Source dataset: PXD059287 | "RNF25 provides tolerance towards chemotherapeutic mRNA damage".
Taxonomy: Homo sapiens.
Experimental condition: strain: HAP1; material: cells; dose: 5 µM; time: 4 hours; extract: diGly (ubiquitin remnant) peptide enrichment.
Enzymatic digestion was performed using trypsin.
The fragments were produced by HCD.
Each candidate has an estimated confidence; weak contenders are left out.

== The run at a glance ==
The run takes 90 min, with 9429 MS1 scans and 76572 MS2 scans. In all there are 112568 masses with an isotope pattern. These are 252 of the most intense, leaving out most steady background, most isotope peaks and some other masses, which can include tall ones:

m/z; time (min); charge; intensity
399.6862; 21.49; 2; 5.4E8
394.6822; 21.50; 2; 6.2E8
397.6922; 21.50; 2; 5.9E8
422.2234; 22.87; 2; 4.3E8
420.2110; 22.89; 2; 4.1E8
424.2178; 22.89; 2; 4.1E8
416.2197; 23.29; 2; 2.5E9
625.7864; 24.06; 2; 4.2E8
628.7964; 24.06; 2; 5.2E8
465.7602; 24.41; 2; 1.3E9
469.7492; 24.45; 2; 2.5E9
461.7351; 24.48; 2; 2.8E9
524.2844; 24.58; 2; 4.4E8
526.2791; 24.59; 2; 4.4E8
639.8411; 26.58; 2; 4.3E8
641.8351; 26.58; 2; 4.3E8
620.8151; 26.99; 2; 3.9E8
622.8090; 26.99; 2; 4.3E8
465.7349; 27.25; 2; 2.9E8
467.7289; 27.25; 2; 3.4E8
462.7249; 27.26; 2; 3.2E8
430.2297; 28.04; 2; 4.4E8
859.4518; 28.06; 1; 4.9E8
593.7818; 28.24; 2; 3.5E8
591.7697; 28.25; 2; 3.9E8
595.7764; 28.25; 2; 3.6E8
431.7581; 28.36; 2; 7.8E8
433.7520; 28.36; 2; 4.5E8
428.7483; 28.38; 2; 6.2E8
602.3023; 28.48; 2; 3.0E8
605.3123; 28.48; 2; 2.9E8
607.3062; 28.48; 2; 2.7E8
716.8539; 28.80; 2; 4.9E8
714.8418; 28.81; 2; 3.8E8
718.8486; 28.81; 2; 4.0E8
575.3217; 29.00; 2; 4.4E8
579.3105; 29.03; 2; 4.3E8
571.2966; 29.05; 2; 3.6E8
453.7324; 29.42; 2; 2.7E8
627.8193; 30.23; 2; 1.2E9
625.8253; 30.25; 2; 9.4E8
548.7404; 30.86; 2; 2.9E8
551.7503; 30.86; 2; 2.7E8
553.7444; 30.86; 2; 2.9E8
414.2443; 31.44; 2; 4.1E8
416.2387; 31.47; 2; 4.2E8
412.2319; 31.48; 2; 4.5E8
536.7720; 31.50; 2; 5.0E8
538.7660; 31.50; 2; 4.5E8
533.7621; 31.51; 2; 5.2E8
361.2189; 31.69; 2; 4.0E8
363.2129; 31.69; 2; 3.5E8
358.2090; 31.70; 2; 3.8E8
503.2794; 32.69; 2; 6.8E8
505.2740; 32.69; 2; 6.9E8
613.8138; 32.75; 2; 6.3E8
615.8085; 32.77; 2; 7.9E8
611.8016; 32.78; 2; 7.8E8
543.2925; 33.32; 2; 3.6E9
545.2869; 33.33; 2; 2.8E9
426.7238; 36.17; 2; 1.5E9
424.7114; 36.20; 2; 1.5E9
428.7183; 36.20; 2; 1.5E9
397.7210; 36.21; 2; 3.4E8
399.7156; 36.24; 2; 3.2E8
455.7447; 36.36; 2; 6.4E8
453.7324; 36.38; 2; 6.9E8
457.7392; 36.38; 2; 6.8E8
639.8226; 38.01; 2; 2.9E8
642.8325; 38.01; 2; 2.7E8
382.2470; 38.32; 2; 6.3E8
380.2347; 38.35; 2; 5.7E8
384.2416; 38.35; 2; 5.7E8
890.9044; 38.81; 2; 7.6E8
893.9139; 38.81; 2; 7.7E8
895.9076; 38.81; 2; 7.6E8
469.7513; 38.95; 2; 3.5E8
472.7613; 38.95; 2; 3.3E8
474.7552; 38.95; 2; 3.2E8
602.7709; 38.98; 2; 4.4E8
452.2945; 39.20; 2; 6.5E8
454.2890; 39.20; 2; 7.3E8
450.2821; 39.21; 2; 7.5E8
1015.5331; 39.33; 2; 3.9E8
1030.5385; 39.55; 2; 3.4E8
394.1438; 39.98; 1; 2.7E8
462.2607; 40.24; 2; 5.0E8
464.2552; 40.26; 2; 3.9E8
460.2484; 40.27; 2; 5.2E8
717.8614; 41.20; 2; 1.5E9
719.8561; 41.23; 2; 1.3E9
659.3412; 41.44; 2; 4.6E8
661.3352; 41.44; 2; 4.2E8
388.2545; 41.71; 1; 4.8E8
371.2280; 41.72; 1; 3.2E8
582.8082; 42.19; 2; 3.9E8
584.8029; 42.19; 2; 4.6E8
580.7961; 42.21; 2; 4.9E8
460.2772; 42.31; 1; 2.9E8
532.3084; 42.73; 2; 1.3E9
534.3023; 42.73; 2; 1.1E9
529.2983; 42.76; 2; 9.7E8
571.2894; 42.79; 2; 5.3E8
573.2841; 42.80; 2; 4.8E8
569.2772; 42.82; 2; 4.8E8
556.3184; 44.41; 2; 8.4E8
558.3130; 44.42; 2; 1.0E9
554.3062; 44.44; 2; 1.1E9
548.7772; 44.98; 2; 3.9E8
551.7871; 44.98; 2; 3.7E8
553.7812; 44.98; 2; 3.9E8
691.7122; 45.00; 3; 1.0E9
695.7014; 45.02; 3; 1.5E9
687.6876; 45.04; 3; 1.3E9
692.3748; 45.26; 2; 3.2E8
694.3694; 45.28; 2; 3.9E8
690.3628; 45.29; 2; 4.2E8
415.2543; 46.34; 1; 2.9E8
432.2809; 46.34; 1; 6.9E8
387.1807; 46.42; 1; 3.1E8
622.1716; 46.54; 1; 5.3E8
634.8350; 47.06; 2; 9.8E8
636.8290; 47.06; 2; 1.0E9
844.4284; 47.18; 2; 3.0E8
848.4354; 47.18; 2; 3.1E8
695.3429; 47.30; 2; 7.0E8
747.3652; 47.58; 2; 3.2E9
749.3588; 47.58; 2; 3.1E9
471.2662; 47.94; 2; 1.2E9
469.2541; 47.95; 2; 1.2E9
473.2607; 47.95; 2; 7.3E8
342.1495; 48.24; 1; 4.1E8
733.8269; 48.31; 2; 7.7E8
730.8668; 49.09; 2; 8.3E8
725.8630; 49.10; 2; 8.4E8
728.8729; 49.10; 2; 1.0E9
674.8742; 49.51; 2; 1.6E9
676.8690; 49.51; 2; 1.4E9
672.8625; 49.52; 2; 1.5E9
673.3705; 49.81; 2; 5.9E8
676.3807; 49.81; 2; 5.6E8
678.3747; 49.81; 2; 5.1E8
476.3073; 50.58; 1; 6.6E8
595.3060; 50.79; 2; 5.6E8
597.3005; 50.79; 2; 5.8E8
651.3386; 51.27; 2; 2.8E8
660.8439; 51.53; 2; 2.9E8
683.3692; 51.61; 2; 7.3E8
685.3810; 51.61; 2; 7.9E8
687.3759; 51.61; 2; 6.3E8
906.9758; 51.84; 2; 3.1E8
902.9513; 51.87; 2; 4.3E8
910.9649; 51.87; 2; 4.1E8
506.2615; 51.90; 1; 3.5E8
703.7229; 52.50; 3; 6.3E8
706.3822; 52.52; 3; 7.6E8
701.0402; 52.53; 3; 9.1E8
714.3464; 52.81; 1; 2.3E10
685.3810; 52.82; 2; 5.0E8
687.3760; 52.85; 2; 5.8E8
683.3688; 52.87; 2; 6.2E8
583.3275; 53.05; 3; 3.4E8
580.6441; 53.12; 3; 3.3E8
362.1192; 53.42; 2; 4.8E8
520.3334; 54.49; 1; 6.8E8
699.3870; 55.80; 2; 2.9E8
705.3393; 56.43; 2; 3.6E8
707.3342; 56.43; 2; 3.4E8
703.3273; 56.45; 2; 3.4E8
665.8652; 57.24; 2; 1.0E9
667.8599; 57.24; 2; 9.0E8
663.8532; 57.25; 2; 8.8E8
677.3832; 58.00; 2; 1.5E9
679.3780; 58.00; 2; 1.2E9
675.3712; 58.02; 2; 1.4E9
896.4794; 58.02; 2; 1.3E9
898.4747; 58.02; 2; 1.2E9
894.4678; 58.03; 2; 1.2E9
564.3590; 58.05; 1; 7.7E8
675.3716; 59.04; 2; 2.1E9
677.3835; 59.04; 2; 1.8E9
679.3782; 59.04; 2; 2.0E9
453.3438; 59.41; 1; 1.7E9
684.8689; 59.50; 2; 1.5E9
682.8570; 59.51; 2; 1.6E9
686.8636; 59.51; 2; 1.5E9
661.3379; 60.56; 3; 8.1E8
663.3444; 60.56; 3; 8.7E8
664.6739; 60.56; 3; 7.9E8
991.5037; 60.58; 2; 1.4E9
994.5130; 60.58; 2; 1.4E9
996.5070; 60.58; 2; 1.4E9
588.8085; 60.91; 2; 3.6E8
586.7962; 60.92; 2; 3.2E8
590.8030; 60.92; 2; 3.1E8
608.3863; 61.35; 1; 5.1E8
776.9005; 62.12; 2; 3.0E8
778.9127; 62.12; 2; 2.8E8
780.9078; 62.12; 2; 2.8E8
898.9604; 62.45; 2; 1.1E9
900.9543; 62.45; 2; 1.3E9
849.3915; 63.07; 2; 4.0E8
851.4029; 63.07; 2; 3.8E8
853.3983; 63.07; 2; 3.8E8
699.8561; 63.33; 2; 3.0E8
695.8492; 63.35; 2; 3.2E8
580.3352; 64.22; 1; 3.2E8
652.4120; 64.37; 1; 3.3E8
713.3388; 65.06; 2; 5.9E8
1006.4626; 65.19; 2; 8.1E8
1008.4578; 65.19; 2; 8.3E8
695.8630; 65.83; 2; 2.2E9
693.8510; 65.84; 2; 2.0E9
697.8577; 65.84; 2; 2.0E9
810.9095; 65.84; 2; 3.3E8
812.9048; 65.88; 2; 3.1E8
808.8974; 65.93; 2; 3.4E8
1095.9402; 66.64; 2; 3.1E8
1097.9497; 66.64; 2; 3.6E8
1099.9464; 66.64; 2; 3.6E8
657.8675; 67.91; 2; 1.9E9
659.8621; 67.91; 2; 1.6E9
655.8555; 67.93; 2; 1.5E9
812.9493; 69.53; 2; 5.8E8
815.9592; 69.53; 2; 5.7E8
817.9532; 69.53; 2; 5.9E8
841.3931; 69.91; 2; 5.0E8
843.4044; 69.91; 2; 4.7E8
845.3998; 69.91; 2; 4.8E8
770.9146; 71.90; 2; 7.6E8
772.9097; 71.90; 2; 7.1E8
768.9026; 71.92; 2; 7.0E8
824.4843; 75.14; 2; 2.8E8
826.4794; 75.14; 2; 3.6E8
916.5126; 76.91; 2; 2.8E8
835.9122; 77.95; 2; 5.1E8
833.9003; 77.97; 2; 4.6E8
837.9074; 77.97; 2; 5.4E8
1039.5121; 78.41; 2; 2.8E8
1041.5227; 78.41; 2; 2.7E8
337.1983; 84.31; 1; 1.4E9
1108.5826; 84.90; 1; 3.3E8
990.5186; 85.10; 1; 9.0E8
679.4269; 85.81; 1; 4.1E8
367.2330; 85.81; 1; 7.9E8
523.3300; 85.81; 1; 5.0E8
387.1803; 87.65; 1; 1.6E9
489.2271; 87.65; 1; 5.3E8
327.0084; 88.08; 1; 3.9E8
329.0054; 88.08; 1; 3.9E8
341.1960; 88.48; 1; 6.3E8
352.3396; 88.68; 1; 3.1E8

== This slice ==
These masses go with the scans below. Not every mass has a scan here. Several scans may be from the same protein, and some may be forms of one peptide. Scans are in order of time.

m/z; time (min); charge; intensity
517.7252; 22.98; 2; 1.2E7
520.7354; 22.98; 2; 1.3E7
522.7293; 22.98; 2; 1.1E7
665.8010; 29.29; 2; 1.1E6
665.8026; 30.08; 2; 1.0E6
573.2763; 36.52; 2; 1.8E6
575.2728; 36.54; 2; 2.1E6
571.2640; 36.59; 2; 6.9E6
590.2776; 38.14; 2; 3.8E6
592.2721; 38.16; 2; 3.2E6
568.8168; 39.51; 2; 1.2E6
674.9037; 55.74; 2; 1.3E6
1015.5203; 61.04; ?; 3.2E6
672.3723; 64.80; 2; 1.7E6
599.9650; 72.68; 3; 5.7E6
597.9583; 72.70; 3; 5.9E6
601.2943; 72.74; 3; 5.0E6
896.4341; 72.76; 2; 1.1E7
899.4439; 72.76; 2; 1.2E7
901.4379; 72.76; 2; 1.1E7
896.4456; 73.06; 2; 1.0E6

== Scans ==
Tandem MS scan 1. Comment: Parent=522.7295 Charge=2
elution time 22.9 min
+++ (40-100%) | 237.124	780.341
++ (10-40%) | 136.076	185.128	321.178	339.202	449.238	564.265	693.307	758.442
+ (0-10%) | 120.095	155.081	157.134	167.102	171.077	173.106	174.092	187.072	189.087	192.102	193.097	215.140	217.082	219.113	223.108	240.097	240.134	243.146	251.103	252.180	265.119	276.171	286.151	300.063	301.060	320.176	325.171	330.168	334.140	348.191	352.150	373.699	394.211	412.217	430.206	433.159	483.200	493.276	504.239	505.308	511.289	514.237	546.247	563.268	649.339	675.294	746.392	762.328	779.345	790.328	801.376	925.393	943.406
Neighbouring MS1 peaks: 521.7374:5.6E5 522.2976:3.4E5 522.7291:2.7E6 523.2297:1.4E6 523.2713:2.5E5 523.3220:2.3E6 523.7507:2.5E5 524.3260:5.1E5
Ion assignments:
- 185.13: y1+
- 348.19: y2+
- 449.24: y3+
- 564.27: y4+
- 693.31: y5+
- 780.34: y6+
- 943.41: y7+
- 265.12: b2+
- 352.15: b3+
- 675.29: y5-H2O+
- 762.33: y6-H2O+
- 925.39: y7-H2O+
- 334.14: b3-H2O+
- 237.12: a2+
- 189.09: int SE-CO
- 217.08: int SE
- 223.11: int YS-CO
- 251.10: int YS
- 433.16: int SEDT
- 136.08: immonium Y
Peptide matches:
#1 TYSEDTYR[+10.0083] (confidence 99%)

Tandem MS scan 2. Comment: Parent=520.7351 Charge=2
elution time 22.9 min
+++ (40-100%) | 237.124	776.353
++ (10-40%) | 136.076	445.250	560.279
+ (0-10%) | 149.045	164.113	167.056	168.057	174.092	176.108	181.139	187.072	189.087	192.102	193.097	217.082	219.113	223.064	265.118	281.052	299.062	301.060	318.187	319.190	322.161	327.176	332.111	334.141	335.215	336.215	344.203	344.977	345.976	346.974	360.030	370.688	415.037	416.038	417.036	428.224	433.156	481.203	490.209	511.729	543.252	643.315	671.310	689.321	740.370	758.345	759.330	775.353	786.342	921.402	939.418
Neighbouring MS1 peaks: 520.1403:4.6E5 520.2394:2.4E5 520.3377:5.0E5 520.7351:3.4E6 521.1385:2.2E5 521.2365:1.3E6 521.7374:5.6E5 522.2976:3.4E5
Relative to scan 1, this peptide measures about 3.99 Da lighter. The peaks in common include that scan's b2+. Moved by the same mass: that scan's y1+ to 181.14, y2+ to 344.20, y3+ to 445.25, y4+ to 560.28, y5+ to 689.32.
Ion assignments:
- 181.14: y1+
- 344.20: y2+
- 445.25: y3+
- 560.28: y4+
- 689.32: y5+
- 776.35: y6+
- 939.42: y7+
- 265.12: b2+
- 164.11: y1-NH3+
- 327.18: y2-NH3+
- 428.22: y3-NH3+
- 543.25: y4-NH3+
- 671.31: y5-H2O+
- 758.35: y6-H2O+
- 759.33: y6-NH3+
- 921.40: y7-H2O+
- 334.14: b3-H2O+
- 237.12: a2+
- 511.73: parent-H2O++
- 189.09: int SE-CO
- 217.08: int SE
- 332.11: int SED
- 433.16: int SEDT
- 136.08: immonium Y
Peptide matches:
#1 TYSEDTYR[+6.0201] (confidence 99%)

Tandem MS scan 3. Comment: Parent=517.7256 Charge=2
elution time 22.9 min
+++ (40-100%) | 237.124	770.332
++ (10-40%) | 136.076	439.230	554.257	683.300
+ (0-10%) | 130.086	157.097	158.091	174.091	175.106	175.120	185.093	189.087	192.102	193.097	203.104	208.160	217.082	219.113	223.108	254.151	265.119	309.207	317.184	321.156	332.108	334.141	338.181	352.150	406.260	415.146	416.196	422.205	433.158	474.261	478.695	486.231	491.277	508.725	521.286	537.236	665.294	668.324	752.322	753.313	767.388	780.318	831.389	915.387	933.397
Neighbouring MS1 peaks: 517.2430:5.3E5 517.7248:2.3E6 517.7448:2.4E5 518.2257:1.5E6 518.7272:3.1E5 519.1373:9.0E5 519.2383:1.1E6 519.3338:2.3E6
Compared with scan 2, this peptide measures about 6.02 Da lighter. Shared peaks include scan 2's b2+. Moved by the same mass: scan 2's y1+ to 175.12, y2+ to 338.18, y3+ to 439.23, y4+ to 554.26, y5+ to 683.30.
Ion assignments:
- 175.12: y1+
- 338.18: y2+
- 439.23: y3+
- 554.26: y4+
- 683.30: y5+
- 770.33: y6+
- 933.40: y7+
- 265.12: b2+
- 352.15: b3+
- 158.09: y1-NH3+
- 321.16: y2-NH3+
- 422.21: y3-NH3+
- 537.24: y4-NH3+
- 665.29: y5-H2O+
- 752.32: y6-H2O+
- 915.39: y7-H2O+
- 334.14: b3-H2O+
- 237.12: a2+
- 508.73: parent-H2O++
- 189.09: int SE-CO
- 217.08: int SE
- 332.11: int SED
- 433.16: int SEDT
- 136.08: immonium Y
Peptide matches:
#1 TYSEDTYR (confidence 99%)

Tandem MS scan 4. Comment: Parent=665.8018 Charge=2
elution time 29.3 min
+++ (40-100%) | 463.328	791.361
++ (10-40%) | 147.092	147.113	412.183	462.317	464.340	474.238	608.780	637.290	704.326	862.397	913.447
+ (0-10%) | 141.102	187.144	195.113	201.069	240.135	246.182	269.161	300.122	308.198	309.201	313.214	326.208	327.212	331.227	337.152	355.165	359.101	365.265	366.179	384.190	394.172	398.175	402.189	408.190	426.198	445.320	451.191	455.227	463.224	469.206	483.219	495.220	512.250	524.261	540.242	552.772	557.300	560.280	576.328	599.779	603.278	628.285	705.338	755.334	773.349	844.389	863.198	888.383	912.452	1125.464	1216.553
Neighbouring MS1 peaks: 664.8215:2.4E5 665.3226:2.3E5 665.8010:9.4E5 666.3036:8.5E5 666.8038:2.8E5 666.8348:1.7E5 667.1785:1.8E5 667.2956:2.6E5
Ion assignments:
- 147.11: y1+
- 246.18: y2+
- 474.24: y3+
- 603.28: y4+
- 704.33: y5+
- 791.36: y6+
- 862.40: y7+
- 552.77: y8++
- 469.21: b3+
- 540.24: b4+
- 773.35: y6-H2O+
- 844.39: y7-H2O+
- 451.19: b3-H2O+
- 512.25: a4+
Peptide matches:
#1 [-17.0265]-QDK[+114.0429]ASTEC[+125.0477]VK (confidence 90%)

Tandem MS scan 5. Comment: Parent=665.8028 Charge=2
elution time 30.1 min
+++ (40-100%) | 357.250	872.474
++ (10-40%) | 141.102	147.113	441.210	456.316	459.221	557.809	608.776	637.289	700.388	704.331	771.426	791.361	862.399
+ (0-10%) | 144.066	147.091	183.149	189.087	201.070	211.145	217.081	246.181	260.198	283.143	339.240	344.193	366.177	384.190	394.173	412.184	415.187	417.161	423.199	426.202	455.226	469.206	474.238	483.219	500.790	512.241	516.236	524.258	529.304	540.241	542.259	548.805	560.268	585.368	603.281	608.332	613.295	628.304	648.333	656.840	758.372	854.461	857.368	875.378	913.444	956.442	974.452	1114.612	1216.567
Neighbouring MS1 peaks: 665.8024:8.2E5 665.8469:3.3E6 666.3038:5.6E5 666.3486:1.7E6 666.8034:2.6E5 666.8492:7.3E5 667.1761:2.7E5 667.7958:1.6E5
The same precursor as scan 4. The peaks in common include scan 4's b4+, y1+, y2+, y3+, y4+, y5+, y6+ and y7+.
Ion assignments:
- 147.11: y1+
- 246.18: y2+
- 474.24: y3+
- 603.28: y4+
- 704.33: y5+
- 791.36: y6+
- 862.40: y7+
- 469.21: b3+
- 540.24: b4+
- 857.37: b7+
- 441.21: a3+
Peptide matches:
#1 [-17.0265]-QDK[+114.0429]ASTEC[+125.0477]VK (confidence 90%)

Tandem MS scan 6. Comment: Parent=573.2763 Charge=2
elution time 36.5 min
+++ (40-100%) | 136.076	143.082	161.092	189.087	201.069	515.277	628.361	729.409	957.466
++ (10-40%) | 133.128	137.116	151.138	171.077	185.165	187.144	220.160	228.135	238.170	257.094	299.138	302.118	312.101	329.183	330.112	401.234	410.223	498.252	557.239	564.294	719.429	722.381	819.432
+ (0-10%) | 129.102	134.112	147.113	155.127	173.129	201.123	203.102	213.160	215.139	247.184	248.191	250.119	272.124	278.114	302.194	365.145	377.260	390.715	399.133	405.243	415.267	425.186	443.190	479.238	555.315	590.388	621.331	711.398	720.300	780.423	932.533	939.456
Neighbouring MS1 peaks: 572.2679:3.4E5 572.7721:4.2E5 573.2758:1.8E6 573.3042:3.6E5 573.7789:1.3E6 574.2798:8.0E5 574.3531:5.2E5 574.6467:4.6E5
Ion assignments:
- 151.14: y1+
- 238.17: y2+
- 401.23: y3+
- 515.28: y4+
- 628.36: y5+
- 729.41: y6+
- 957.47: y7+
- 479.24: y7++
- 189.09: b2+
- 133.13: y1-H2O+
- 134.11: y1-NH3+
- 220.16: y2-H2O+
- 498.25: y4-NH3+
- 711.40: y6-H2O+
- 939.46: y7-H2O+
- 171.08: b2-H2O+
- 399.13: b3-H2O+
- 161.09: a2+
- 187.14: int TI-CO
- 215.14: int TI
- 228.14: int IN
- 250.12: int NY-CO
- 278.11: int NY
- 302.12: int TC[+125.0477]-CO
- 312.10: int TC[+125.0477]-H2O
- 329.18: int TIN
- 330.11: int TC[+125.0477]
- 365.15: int NYS
- 557.24: int C[+125.0477]TIN
- 136.08: immonium Y
Peptide matches:
#1 STC[+125.0477]TINYSK[+4.0251] (confidence 90%)

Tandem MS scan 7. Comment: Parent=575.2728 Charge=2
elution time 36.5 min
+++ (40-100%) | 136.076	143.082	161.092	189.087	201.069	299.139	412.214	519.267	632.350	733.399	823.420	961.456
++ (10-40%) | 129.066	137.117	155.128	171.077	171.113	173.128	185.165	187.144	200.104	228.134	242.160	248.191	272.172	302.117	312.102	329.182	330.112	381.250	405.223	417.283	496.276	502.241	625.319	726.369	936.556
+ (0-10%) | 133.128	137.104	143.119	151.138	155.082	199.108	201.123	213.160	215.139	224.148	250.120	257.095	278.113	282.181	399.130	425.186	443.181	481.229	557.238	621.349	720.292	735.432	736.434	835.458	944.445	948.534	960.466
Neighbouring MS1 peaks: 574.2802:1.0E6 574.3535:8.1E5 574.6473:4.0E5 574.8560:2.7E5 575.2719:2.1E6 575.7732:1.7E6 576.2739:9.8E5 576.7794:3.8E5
Compared with scan 6, this peptide measures about 3.99 Da heavier. The peaks in common include scan 6's b2+. Moved by the same mass: that scan's y1+ to 155.13, y2+ to 242.16, y3+ to 405.22, y4+ to 519.27, y5+ to 632.35.
Ion assignments:
- 155.13: y1+
- 242.16: y2+
- 405.22: y3+
- 519.27: y4+
- 632.35: y5+
- 733.40: y6+
- 961.46: y7+
- 481.23: y7++
- 189.09: b2+
- 137.12: y1-H2O+
- 224.15: y2-H2O+
- 502.24: y4-NH3+
- 171.08: b2-H2O+
- 399.13: b3-H2O+
- 161.09: a2+
- 187.14: int TI-CO
- 215.14: int TI
- 228.13: int IN
- 250.12: int NY-CO
- 278.11: int NY
- 302.12: int TC[+125.0477]-CO
- 312.10: int TC[+125.0477]-H2O
- 329.18: int TIN
- 330.11: int TC[+125.0477]
- 557.24: int C[+125.0477]TIN
- 136.08: immonium Y
Peptide matches:
#1 STC[+125.0477]TINYSK[+8.0142] (confidence 90%)

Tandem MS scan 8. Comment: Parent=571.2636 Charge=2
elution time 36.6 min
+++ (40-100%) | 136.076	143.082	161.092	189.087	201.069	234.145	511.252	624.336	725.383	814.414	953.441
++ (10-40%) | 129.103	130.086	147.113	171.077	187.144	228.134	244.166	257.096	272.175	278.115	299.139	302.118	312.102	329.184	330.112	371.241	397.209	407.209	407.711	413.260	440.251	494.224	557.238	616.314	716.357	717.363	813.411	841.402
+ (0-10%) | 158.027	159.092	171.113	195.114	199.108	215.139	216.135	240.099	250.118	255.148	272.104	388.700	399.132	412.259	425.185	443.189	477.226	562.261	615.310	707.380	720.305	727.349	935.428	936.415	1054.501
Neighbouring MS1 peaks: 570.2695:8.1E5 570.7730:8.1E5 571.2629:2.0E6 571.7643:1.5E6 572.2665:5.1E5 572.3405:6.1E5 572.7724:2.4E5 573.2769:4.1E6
Compared with scan 6, the neutral mass is about 4.03 Da lighter. Recurring here: scan 6's b2+. Shifted by that mass: scan 6's y1+ to 147.11, y2+ to 234.15, y3+ to 397.21, y4+ to 511.25, y5+ to 624.34.
Ion assignments:
- 147.11: y1+
- 234.15: y2+
- 397.21: y3+
- 511.25: y4+
- 624.34: y5+
- 725.38: y6+
- 953.44: y7+
- 477.23: y7++
- 189.09: b2+
- 129.10: y1-H2O+
- 130.09: y1-NH3+
- 216.14: y2-H2O+
- 494.22: y4-NH3+
- 707.38: y6-H2O+
- 935.43: y7-H2O+
- 936.42: y7-NH3+
- 171.08: b2-H2O+
- 399.13: b3-H2O+
- 161.09: a2+
- 562.26: parent-H2O++
- 187.14: int TI-CO
- 215.14: int TI
- 228.13: int IN
- 250.12: int NY-CO
- 278.12: int NY
- 302.12: int TC[+125.0477]-CO
- 312.10: int TC[+125.0477]-H2O
- 329.18: int TIN
- 330.11: int TC[+125.0477]
- 557.24: int C[+125.0477]TIN
- 136.08: immonium Y
Peptide matches:
#1 STC[+125.0477]TINYSK (confidence 90%)

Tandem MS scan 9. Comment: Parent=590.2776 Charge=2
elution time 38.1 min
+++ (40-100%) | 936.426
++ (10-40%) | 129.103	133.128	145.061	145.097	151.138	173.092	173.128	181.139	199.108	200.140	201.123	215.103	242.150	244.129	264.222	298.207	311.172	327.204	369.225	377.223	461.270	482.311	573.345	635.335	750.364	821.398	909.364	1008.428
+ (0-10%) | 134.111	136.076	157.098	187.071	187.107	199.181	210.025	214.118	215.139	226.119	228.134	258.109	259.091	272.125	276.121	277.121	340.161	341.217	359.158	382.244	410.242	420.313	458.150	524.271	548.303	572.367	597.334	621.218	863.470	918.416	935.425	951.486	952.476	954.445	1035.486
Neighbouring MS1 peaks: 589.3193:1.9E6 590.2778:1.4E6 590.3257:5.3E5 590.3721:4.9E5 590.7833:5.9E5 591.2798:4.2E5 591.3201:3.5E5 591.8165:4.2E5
Ion assignments:
- 151.14: y1+
- 298.21: y2+
- 461.27: y3+
- 548.30: y4+
- 635.34: y5+
- 750.36: y6+
- 821.40: y7+
- 936.43: y8+
- 1035.49: y9+
- 145.06: b2+
- 244.13: b3+
- 359.16: b4+
- 133.13: y1-H2O+
- 134.11: y1-NH3+
- 918.42: y8-H2O+
- 226.12: b3-H2O+
- 129.10: int GV-CO
- 157.10: int GV
- 187.07: int DA
- 187.11: int VD-CO
- 215.10: int VD
- 272.13: int GVD
- 136.08: immonium Y
Peptide matches:
#1 SGVDADSSYFK[+4.0251] (confidence 99%)

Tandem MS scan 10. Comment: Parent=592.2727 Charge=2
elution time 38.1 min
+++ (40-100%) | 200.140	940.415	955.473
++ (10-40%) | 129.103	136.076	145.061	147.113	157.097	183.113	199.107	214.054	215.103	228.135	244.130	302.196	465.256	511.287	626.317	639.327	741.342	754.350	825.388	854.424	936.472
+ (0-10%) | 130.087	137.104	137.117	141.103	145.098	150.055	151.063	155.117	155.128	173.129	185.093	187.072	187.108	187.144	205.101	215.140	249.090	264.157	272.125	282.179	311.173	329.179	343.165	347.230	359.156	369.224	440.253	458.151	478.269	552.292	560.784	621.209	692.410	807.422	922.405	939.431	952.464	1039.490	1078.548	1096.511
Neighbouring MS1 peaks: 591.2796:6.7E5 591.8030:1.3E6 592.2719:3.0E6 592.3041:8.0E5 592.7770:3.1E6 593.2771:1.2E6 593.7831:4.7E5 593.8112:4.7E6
Relative to scan 9, the neutral mass is about 3.99 Da heavier. The peaks in common include that scan's b2+, b3+ and b4+. Moved by the same mass: scan 9's y1+ to 155.13, y2+ to 302.20, y3+ to 465.26, y4+ to 552.29, y5+ to 639.33.
Ion assignments:
- 155.13: y1+
- 302.20: y2+
- 465.26: y3+
- 552.29: y4+
- 639.33: y5+
- 754.35: y6+
- 825.39: y7+
- 940.42: y8+
- 1039.49: y9+
- 1096.51: y10+
- 145.06: b2+
- 244.13: b3+
- 359.16: b4+
- 137.12: y1-H2O+
- 922.41: y8-H2O+
- 272.13: int GVD
- 136.08: immonium Y
Peptide matches:
#1 SGVDADSSYFK[+8.0142] (confidence 99%)

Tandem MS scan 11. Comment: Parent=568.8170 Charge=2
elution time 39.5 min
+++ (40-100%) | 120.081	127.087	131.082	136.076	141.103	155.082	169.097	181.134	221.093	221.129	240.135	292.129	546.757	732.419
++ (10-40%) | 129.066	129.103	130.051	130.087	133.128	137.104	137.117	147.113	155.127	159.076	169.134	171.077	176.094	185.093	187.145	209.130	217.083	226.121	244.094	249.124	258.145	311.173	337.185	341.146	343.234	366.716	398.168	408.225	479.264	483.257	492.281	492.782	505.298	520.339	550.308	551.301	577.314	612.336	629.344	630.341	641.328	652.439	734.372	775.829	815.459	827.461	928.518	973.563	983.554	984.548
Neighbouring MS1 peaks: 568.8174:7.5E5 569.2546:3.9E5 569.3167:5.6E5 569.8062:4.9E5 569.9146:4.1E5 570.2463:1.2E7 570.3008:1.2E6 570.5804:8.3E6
Ion assignments:
- 520.34: y5+
- 732.42: y7+
- 366.72: y7++
- 973.56: y10+
- 221.09: b2+
- 292.13: b3+
- 133.13: y1-H2O+
- 136.08: immonium Y
Peptide matches:
#1 YGALPDQGIAK[+4.0251] (confidence 99%)

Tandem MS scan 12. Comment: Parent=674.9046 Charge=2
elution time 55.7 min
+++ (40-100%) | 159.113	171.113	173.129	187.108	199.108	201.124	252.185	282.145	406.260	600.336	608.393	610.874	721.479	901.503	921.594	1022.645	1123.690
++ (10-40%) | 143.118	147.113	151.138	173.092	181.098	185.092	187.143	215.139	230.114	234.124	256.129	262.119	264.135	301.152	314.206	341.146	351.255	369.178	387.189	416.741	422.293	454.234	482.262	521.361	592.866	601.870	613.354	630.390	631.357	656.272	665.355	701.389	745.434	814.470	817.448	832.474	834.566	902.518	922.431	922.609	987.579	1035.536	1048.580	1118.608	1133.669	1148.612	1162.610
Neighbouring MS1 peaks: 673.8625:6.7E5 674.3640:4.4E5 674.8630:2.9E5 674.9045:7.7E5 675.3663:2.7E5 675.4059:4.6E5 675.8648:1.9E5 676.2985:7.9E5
Ion assignments:
- 151.14: y1+
- 252.19: y2+
- 351.26: y3+
- 422.29: y4+
- 521.36: y5+
- 608.39: y6+
- 721.48: y7+
- 834.57: y8+
- 921.59: y9+
- 1022.65: y10+
- 1123.69: y11+
- 610.87: y12++
- 601.87: y12-H2O++
- 314.21: int SLI
- 387.19: int PTTS
- 613.35: int PTTSLI
Peptide matches:
#1 GAPTTSLISVAVTK[+4.0251] (confidence 99%)

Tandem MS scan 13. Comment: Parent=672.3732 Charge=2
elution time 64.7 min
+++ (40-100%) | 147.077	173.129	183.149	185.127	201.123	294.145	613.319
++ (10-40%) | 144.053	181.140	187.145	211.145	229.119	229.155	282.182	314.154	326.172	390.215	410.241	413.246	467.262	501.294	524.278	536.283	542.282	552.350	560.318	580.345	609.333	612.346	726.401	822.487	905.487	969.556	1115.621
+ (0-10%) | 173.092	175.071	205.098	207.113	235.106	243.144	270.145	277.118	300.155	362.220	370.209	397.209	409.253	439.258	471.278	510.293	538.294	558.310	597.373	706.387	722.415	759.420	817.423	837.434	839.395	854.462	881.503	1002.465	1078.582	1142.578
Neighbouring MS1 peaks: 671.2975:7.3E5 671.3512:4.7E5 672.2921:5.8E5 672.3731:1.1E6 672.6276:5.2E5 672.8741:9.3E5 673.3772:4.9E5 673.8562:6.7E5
Ion assignments:
- 147.08: y1+
- 294.15: y2+
- 536.28: y3+
- 706.39: y5+
- 905.49: y7+
- 1115.62: y9+
- 558.31: y9++
- 229.12: b2+
- 326.17: b3+
- 439.26: b4+
- 510.29: b5+
- 277.12: y2-NH3+
- 817.42: y6-NH3+
- 201.12: a2+
- 282.18: int PLA
- 370.21: int LAQG
- 410.24: int PLAQ
- 467.26: int PLAQG
- 560.32: int GIK[+114.0429]F
- 580.35: int PLAQGI
Peptide matches:
#1 DLPLAQGIK[+114.0429]FQ (confidence 99%)

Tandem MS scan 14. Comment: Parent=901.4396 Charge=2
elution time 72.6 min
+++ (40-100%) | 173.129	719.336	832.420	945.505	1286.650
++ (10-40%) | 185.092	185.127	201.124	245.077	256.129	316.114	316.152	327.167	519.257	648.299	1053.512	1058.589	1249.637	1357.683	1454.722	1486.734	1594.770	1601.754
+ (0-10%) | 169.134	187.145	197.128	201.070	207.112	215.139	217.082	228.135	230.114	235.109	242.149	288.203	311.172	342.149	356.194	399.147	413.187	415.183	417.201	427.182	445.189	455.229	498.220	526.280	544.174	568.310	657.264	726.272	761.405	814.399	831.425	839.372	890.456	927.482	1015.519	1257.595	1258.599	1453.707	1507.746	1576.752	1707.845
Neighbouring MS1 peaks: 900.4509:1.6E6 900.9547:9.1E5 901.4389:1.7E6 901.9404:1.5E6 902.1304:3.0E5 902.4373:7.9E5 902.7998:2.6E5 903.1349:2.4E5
Ion assignments:
- 185.13: y1+
- 242.15: y2+
- 356.19: y3+
- 519.26: y4+
- 648.30: y5+
- 719.34: y6+
- 832.42: y7+
- 945.51: y8+
- 1058.59: y9+
- 1286.65: y10+
- 1357.68: y11+
- 1486.73: y12+
- 1601.75: y13+
- 201.12: b2+
- 316.15: b3+
- 445.19: b4+
- 427.18: b4-H2O+
- 498.22: b5-H2O+
- 726.27: b6-H2O+
- 173.13: a2+
- 417.20: a4+
- 217.08: int DE-CO
- 245.08: int DE
- 316.11: int DEA
- 342.15: int C[+125.0477]L
- 413.19: int AC[+125.0477]L
- 415.18: int VDEA
- 544.17: int DEAC[+125.0477]
Peptide matches:
#1 TVDEAC[+125.0477]LLLAEYNGR[+10.0083] (confidence 90%)

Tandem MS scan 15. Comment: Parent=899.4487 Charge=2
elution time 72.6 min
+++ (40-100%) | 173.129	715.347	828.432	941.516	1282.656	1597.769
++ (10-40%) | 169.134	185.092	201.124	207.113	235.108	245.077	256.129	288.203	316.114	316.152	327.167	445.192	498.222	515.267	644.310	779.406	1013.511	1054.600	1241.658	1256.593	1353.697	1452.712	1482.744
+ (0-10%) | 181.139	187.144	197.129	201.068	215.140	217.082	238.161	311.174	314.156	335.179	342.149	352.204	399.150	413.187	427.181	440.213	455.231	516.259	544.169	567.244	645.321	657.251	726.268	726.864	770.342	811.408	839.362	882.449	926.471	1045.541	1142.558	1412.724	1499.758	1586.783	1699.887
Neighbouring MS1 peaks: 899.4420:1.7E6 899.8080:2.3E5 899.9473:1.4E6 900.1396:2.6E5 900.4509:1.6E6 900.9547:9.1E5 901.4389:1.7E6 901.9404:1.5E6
Compared with scan 14, this peptide measures about 3.98 Da lighter. Shared peaks include that scan's b2+, b3+ and b4+. Shifted by that mass: scan 14's y1+ to 181.14, y2+ to 238.16, y3+ to 352.20, y4+ to 515.27, y5+ to 644.31.
Ion assignments:
- 181.14: y1+
- 238.16: y2+
- 352.20: y3+
- 515.27: y4+
- 644.31: y5+
- 715.35: y6+
- 828.43: y7+
- 941.52: y8+
- 1054.60: y9+
- 1282.66: y10+
- 1353.70: y11+
- 1482.74: y12+
- 1597.77: y13+
- 201.12: b2+
- 316.15: b3+
- 445.19: b4+
- 335.18: y3-NH3+
- 811.41: y7-NH3+
- 427.18: b4-H2O+
- 498.22: b5-H2O+
- 839.36: b7-H2O+
- 173.13: a2+
- 217.08: int DE-CO
- 245.08: int DE
- 314.16: int C[+125.0477]L-CO
- 316.11: int DEA
- 342.15: int C[+125.0477]L
- 413.19: int AC[+125.0477]L
- 455.23: int C[+125.0477]LL
- 544.17: int DEAC[+125.0477]
Peptide matches:
#1 TVDEAC[+125.0477]LLLAEYNGR[+6.0201] (confidence 90%)

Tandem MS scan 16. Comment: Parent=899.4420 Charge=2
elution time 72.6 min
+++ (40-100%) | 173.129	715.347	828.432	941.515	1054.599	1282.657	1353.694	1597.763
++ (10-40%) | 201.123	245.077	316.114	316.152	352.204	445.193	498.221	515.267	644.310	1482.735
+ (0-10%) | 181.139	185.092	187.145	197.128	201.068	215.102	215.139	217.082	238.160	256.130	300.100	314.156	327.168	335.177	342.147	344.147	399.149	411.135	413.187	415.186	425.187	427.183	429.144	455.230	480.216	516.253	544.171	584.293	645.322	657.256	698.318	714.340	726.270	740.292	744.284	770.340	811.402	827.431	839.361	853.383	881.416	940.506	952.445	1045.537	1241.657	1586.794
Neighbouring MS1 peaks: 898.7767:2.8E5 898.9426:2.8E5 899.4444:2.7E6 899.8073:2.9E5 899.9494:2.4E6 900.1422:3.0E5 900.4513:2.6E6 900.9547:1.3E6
Same precursor as scan 15 and at about the same time. Recurring here: scan 15's y6+, y7+, y8+, y9+, y10+, y11+, y12+ and y13+.
Ion assignments:
- 181.14: y1+
- 238.16: y2+
- 352.20: y3+
- 515.27: y4+
- 644.31: y5+
- 715.35: y6+
- 828.43: y7+
- 941.52: y8+
- 1054.60: y9+
- 1282.66: y10+
- 1353.69: y11+
- 1482.74: y12+
- 1597.76: y13+
- 201.12: b2+
- 316.15: b3+
- 445.19: b4+
- 744.28: b6+
- 335.18: y3-NH3+
- 698.32: y6-NH3+
- 811.40: y7-NH3+
- 427.18: b4-H2O+
- 498.22: b5-H2O+
- 726.27: b6-H2O+
- 839.36: b7-H2O+
- 952.45: b8-H2O+
- 173.13: a2+
- 215.10: int VD
- 217.08: int DE-CO
- 245.08: int DE
- 300.10: int AC[+125.0477]
- 314.16: int C[+125.0477]L-CO
- 316.11: int DEA
- 342.15: int C[+125.0477]L
- 344.15: int VDE
- 411.14: int EAC[+125.0477]-H2O
- 413.19: int AC[+125.0477]L
- 429.14: int EAC[+125.0477]
- 455.23: int C[+125.0477]LL
- 544.17: int DEAC[+125.0477]
Peptide matches:
#1 TVDEAC[+125.0477]LLLAEYNGR[+6.0201] (confidence 90%)

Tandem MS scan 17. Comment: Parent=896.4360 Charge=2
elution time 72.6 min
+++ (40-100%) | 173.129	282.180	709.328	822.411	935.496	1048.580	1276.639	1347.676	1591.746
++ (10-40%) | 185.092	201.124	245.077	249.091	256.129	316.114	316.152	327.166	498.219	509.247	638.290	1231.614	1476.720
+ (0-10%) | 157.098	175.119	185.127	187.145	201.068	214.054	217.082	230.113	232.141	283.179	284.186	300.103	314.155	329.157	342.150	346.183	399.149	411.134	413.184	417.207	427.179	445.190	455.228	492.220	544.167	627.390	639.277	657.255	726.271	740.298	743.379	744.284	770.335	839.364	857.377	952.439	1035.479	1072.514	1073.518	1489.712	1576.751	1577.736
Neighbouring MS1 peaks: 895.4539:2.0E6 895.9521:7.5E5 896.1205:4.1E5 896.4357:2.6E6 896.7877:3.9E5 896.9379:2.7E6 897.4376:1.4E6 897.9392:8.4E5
Compared with scan 16, this peptide measures about 6.01 Da lighter. Recurring here: that scan's b2+, b3+, b4+ and b6+. Moved by the same mass: scan 16's y2+ to 232.14, y3+ to 346.18, y4+ to 509.25, y5+ to 638.29, y6+ to 709.33.
Ion assignments:
- 175.12: y1+
- 232.14: y2+
- 346.18: y3+
- 509.25: y4+
- 638.29: y5+
- 709.33: y6+
- 822.41: y7+
- 935.50: y8+
- 1048.58: y9+
- 1276.64: y10+
- 1347.68: y11+
- 1476.72: y12+
- 1591.75: y13+
- 201.12: b2+
- 316.15: b3+
- 445.19: b4+
- 744.28: b6+
- 857.38: b7+
- 329.16: y3-NH3+
- 492.22: y4-NH3+
- 427.18: b4-H2O+
- 498.22: b5-H2O+
- 726.27: b6-H2O+
- 839.36: b7-H2O+
- 952.44: b8-H2O+
- 173.13: a2+
- 217.08: int DE-CO
- 245.08: int DE
- 300.10: int AC[+125.0477]
- 314.16: int C[+125.0477]L-CO
- 316.11: int DEA
- 342.15: int C[+125.0477]L
- 413.18: int AC[+125.0477]L
Peptide matches:
#1 TVDEAC[+125.0477]LLLAEYNGR (confidence 90%)

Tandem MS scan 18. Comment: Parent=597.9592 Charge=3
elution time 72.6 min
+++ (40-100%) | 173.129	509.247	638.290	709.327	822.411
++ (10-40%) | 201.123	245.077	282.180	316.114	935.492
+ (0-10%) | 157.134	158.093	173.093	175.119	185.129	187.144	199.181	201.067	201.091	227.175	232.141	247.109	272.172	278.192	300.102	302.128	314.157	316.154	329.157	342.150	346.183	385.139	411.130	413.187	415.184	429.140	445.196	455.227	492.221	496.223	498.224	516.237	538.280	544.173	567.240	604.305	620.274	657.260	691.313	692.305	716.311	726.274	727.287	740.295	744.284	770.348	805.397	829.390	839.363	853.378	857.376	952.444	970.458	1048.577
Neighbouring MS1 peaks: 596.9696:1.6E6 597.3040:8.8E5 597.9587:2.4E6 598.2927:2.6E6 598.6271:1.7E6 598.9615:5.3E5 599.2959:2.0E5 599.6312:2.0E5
Same neutral mass as scan 17, at another charge and at about the same time. Recurring here: that scan's y2+, y3+, y4+, y5+, y6+, y7+, y8+ and y9+.
Ion assignments:
- 175.12: y1+
- 232.14: y2+
- 346.18: y3+
- 509.25: y4+
- 638.29: y5+
- 709.33: y6+
- 822.41: y7+
- 935.49: y8+
- 1048.58: y9+
- 201.12: b2+
- 316.15: b3+
- 445.20: b4+
- 516.24: b5+
- 744.28: b6+
- 857.38: b7+
- 970.46: b8+
- 158.09: y1-NH3+
- 329.16: y3-NH3+
- 492.22: y4-NH3+
- 620.27: y5-H2O+
- 691.31: y6-H2O+
- 692.31: y6-NH3+
- 805.40: y7-NH3+
- 498.22: b5-H2O+
- 726.27: b6-H2O+
- 839.36: b7-H2O+
- 952.44: b8-H2O+
- 173.13: a2+
- 157.13: int LA-CO
- 185.13: int LA
- 199.18: int LL-CO
- 227.18: int LL
- 245.08: int DE
- 300.10: int AC[+125.0477]
- 316.11: int DEA
- 342.15: int C[+125.0477]L
- 413.19: int AC[+125.0477]L
- 415.18: int VDEA
- 544.17: int DEAC[+125.0477]
Peptide matches:
#1 TVDEAC[+125.0477]LLLAEYNGR (confidence 90%)

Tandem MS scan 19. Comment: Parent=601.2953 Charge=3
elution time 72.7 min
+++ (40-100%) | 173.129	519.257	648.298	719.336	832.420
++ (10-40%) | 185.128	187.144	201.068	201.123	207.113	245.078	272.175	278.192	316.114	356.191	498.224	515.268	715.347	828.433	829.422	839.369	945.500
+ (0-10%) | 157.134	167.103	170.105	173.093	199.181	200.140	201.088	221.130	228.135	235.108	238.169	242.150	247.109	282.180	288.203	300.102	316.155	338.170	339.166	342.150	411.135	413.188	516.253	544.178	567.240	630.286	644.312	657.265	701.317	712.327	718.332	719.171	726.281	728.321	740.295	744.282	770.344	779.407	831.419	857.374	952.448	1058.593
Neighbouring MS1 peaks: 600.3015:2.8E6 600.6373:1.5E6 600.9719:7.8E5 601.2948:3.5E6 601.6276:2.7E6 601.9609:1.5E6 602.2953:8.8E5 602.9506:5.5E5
The same neutral mass as scan 14, at another charge and at about the same time. The peaks in common include scan 14's y2+, y3+, y4+, y5+, y6+, y7+, y8+ and y9+.
Ion assignments:
- 185.13: y1+
- 242.15: y2+
- 356.19: y3+
- 519.26: y4+
- 648.30: y5+
- 719.34: y6+
- 832.42: y7+
- 945.50: y8+
- 1058.59: y9+
- 201.12: b2+
- 316.16: b3+
- 744.28: b6+
- 857.37: b7+
- 339.17: y3-NH3+
- 630.29: y5-H2O+
- 701.32: y6-H2O+
- 498.22: b5-H2O+
- 726.28: b6-H2O+
- 839.37: b7-H2O+
- 952.45: b8-H2O+
- 173.13: a2+
- 173.09: int EA-CO
- 201.09: int EA
- 245.08: int DE
- 300.10: int AC[+125.0477]
- 316.11: int DEA
- 342.15: int C[+125.0477]L
- 413.19: int AC[+125.0477]L
Peptide matches:
#1 TVDEAC[+125.0477]LLLAEYNGR[+10.0083] (confidence 90%)

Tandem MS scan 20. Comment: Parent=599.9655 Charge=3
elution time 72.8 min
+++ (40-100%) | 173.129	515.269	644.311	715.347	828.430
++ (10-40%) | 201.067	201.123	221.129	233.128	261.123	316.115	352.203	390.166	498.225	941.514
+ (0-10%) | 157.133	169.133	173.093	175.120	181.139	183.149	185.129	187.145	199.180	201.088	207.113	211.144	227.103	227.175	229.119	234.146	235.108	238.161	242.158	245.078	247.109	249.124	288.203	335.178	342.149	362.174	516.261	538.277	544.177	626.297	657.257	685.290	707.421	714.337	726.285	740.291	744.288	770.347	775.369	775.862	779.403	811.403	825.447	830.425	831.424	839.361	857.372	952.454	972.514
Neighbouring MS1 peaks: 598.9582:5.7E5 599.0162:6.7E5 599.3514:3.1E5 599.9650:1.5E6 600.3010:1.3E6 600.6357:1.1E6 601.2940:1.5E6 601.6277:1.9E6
The same neutral mass as scan 16, in a different charge state and at about the same time. Shared peaks include that scan's y1+, y2+, y3+, y4+, y5+, y6+, y7+ and y8+.
Ion assignments:
- 181.14: y1+
- 238.16: y2+
- 352.20: y3+
- 515.27: y4+
- 644.31: y5+
- 715.35: y6+
- 828.43: y7+
- 941.51: y8+
- 201.12: b2+
- 744.29: b6+
- 857.37: b7+
- 335.18: y3-NH3+
- 626.30: y5-H2O+
- 811.40: y7-NH3+
- 498.23: b5-H2O+
- 839.36: b7-H2O+
- 952.45: b8-H2O+
- 173.13: a2+
- 157.13: int LA-CO
- 173.09: int EA-CO
- 185.13: int LA
- 199.18: int LL-CO
- 201.09: int EA
- 227.18: int LL
- 245.08: int DE
- 316.12: int DEA
- 342.15: int C[+125.0477]L
Peptide matches:
#1 TVDEAC[+125.0477]LLLAEYNGR[+6.0201] (confidence 90%)

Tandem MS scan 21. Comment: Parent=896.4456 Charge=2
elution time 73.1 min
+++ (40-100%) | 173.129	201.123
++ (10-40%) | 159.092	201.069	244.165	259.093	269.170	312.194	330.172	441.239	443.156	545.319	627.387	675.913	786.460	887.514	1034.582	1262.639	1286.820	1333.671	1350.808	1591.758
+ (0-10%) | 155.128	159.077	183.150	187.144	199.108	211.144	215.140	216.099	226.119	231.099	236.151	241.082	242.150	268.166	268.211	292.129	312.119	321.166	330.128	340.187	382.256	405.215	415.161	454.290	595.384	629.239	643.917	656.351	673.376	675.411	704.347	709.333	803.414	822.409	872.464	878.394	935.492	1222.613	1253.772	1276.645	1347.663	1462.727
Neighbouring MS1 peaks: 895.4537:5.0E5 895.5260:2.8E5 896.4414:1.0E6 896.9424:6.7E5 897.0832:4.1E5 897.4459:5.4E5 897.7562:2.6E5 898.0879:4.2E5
The same precursor as scan 17 and at about the same time. The peaks in common include scan 17's b2+, y6+, y7+, y8+, y10+, y11+ and y13+.
Ion assignments:
- 709.33: y6+
- 822.41: y7+
- 935.49: y8+
- 1276.65: y10+
- 1347.66: y11+
- 1591.76: y13+
- 201.12: b2+
- 173.13: a2+
Peptide matches:
#1 TVDEAC[+125.0477]LLLAEYNGR (confidence 90%)

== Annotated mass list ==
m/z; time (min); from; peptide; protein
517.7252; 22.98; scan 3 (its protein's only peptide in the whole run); TYSEDTYR; NR2C2 (rests on one peptide)
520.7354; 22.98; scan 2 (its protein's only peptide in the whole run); TYSEDTYR[+6.0201]; NR2C2 (rests on one peptide)
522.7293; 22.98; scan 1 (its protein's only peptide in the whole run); TYSEDTYR[+10.0083]; NR2C2 (rests on one peptide)
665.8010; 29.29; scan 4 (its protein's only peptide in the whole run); [-17.0265]-QDK[+114.0429]ASTEC[+125.0477]VK; FAM111A (rests on one peptide)
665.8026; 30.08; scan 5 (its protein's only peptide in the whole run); [-17.0265]-QDK[+114.0429]ASTEC[+125.0477]VK; FAM111A (rests on one peptide)
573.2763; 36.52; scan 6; STC[+125.0477]TINYSK[+4.0251]; ALDH7A1
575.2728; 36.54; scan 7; STC[+125.0477]TINYSK[+8.0142]; ALDH7A1
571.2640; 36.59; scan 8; STC[+125.0477]TINYSK; ALDH7A1
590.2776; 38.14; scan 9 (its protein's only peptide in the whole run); SGVDADSSYFK[+4.0251]; DHRS7 (rests on one peptide)
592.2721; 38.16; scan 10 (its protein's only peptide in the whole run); SGVDADSSYFK[+8.0142]; DHRS7 (rests on one peptide)
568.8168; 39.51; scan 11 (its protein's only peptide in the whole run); YGALPDQGIAK[+4.0251]; IGBP1 (rests on one peptide)
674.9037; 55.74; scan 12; GAPTTSLISVAVTK[+4.0251]; ALDH7A1
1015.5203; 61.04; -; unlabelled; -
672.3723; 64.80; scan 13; DLPLAQGIK[+114.0429]FQ; ALDH7A1
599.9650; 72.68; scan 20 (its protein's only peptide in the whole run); TVDEAC[+125.0477]LLLAEYNGR[+6.0201]; RPRD1B (rests on one peptide)
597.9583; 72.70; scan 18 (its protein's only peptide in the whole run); TVDEAC[+125.0477]LLLAEYNGR; RPRD1B (rests on one peptide)
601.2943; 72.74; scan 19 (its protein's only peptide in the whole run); TVDEAC[+125.0477]LLLAEYNGR[+10.0083]; RPRD1B (rests on one peptide)
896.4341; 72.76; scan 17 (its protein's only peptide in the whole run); TVDEAC[+125.0477]LLLAEYNGR; RPRD1B (rests on one peptide)
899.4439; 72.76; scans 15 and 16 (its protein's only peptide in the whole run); TVDEAC[+125.0477]LLLAEYNGR[+6.0201]; RPRD1B (rests on one peptide)
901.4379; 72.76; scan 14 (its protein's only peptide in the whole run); TVDEAC[+125.0477]LLLAEYNGR[+10.0083]; RPRD1B (rests on one peptide)
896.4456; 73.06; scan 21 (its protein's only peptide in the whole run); TVDEAC[+125.0477]LLLAEYNGR; RPRD1B (rests on one peptide)

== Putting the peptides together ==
- Scans 6, 7, 8, 12 and 13: 3 peptides of Alpha-aminoadipic semialdehyde dehydrogenase (ALDH7A1, P49419). These scans cover residues 219-232 and 520-539 of its 539 residues.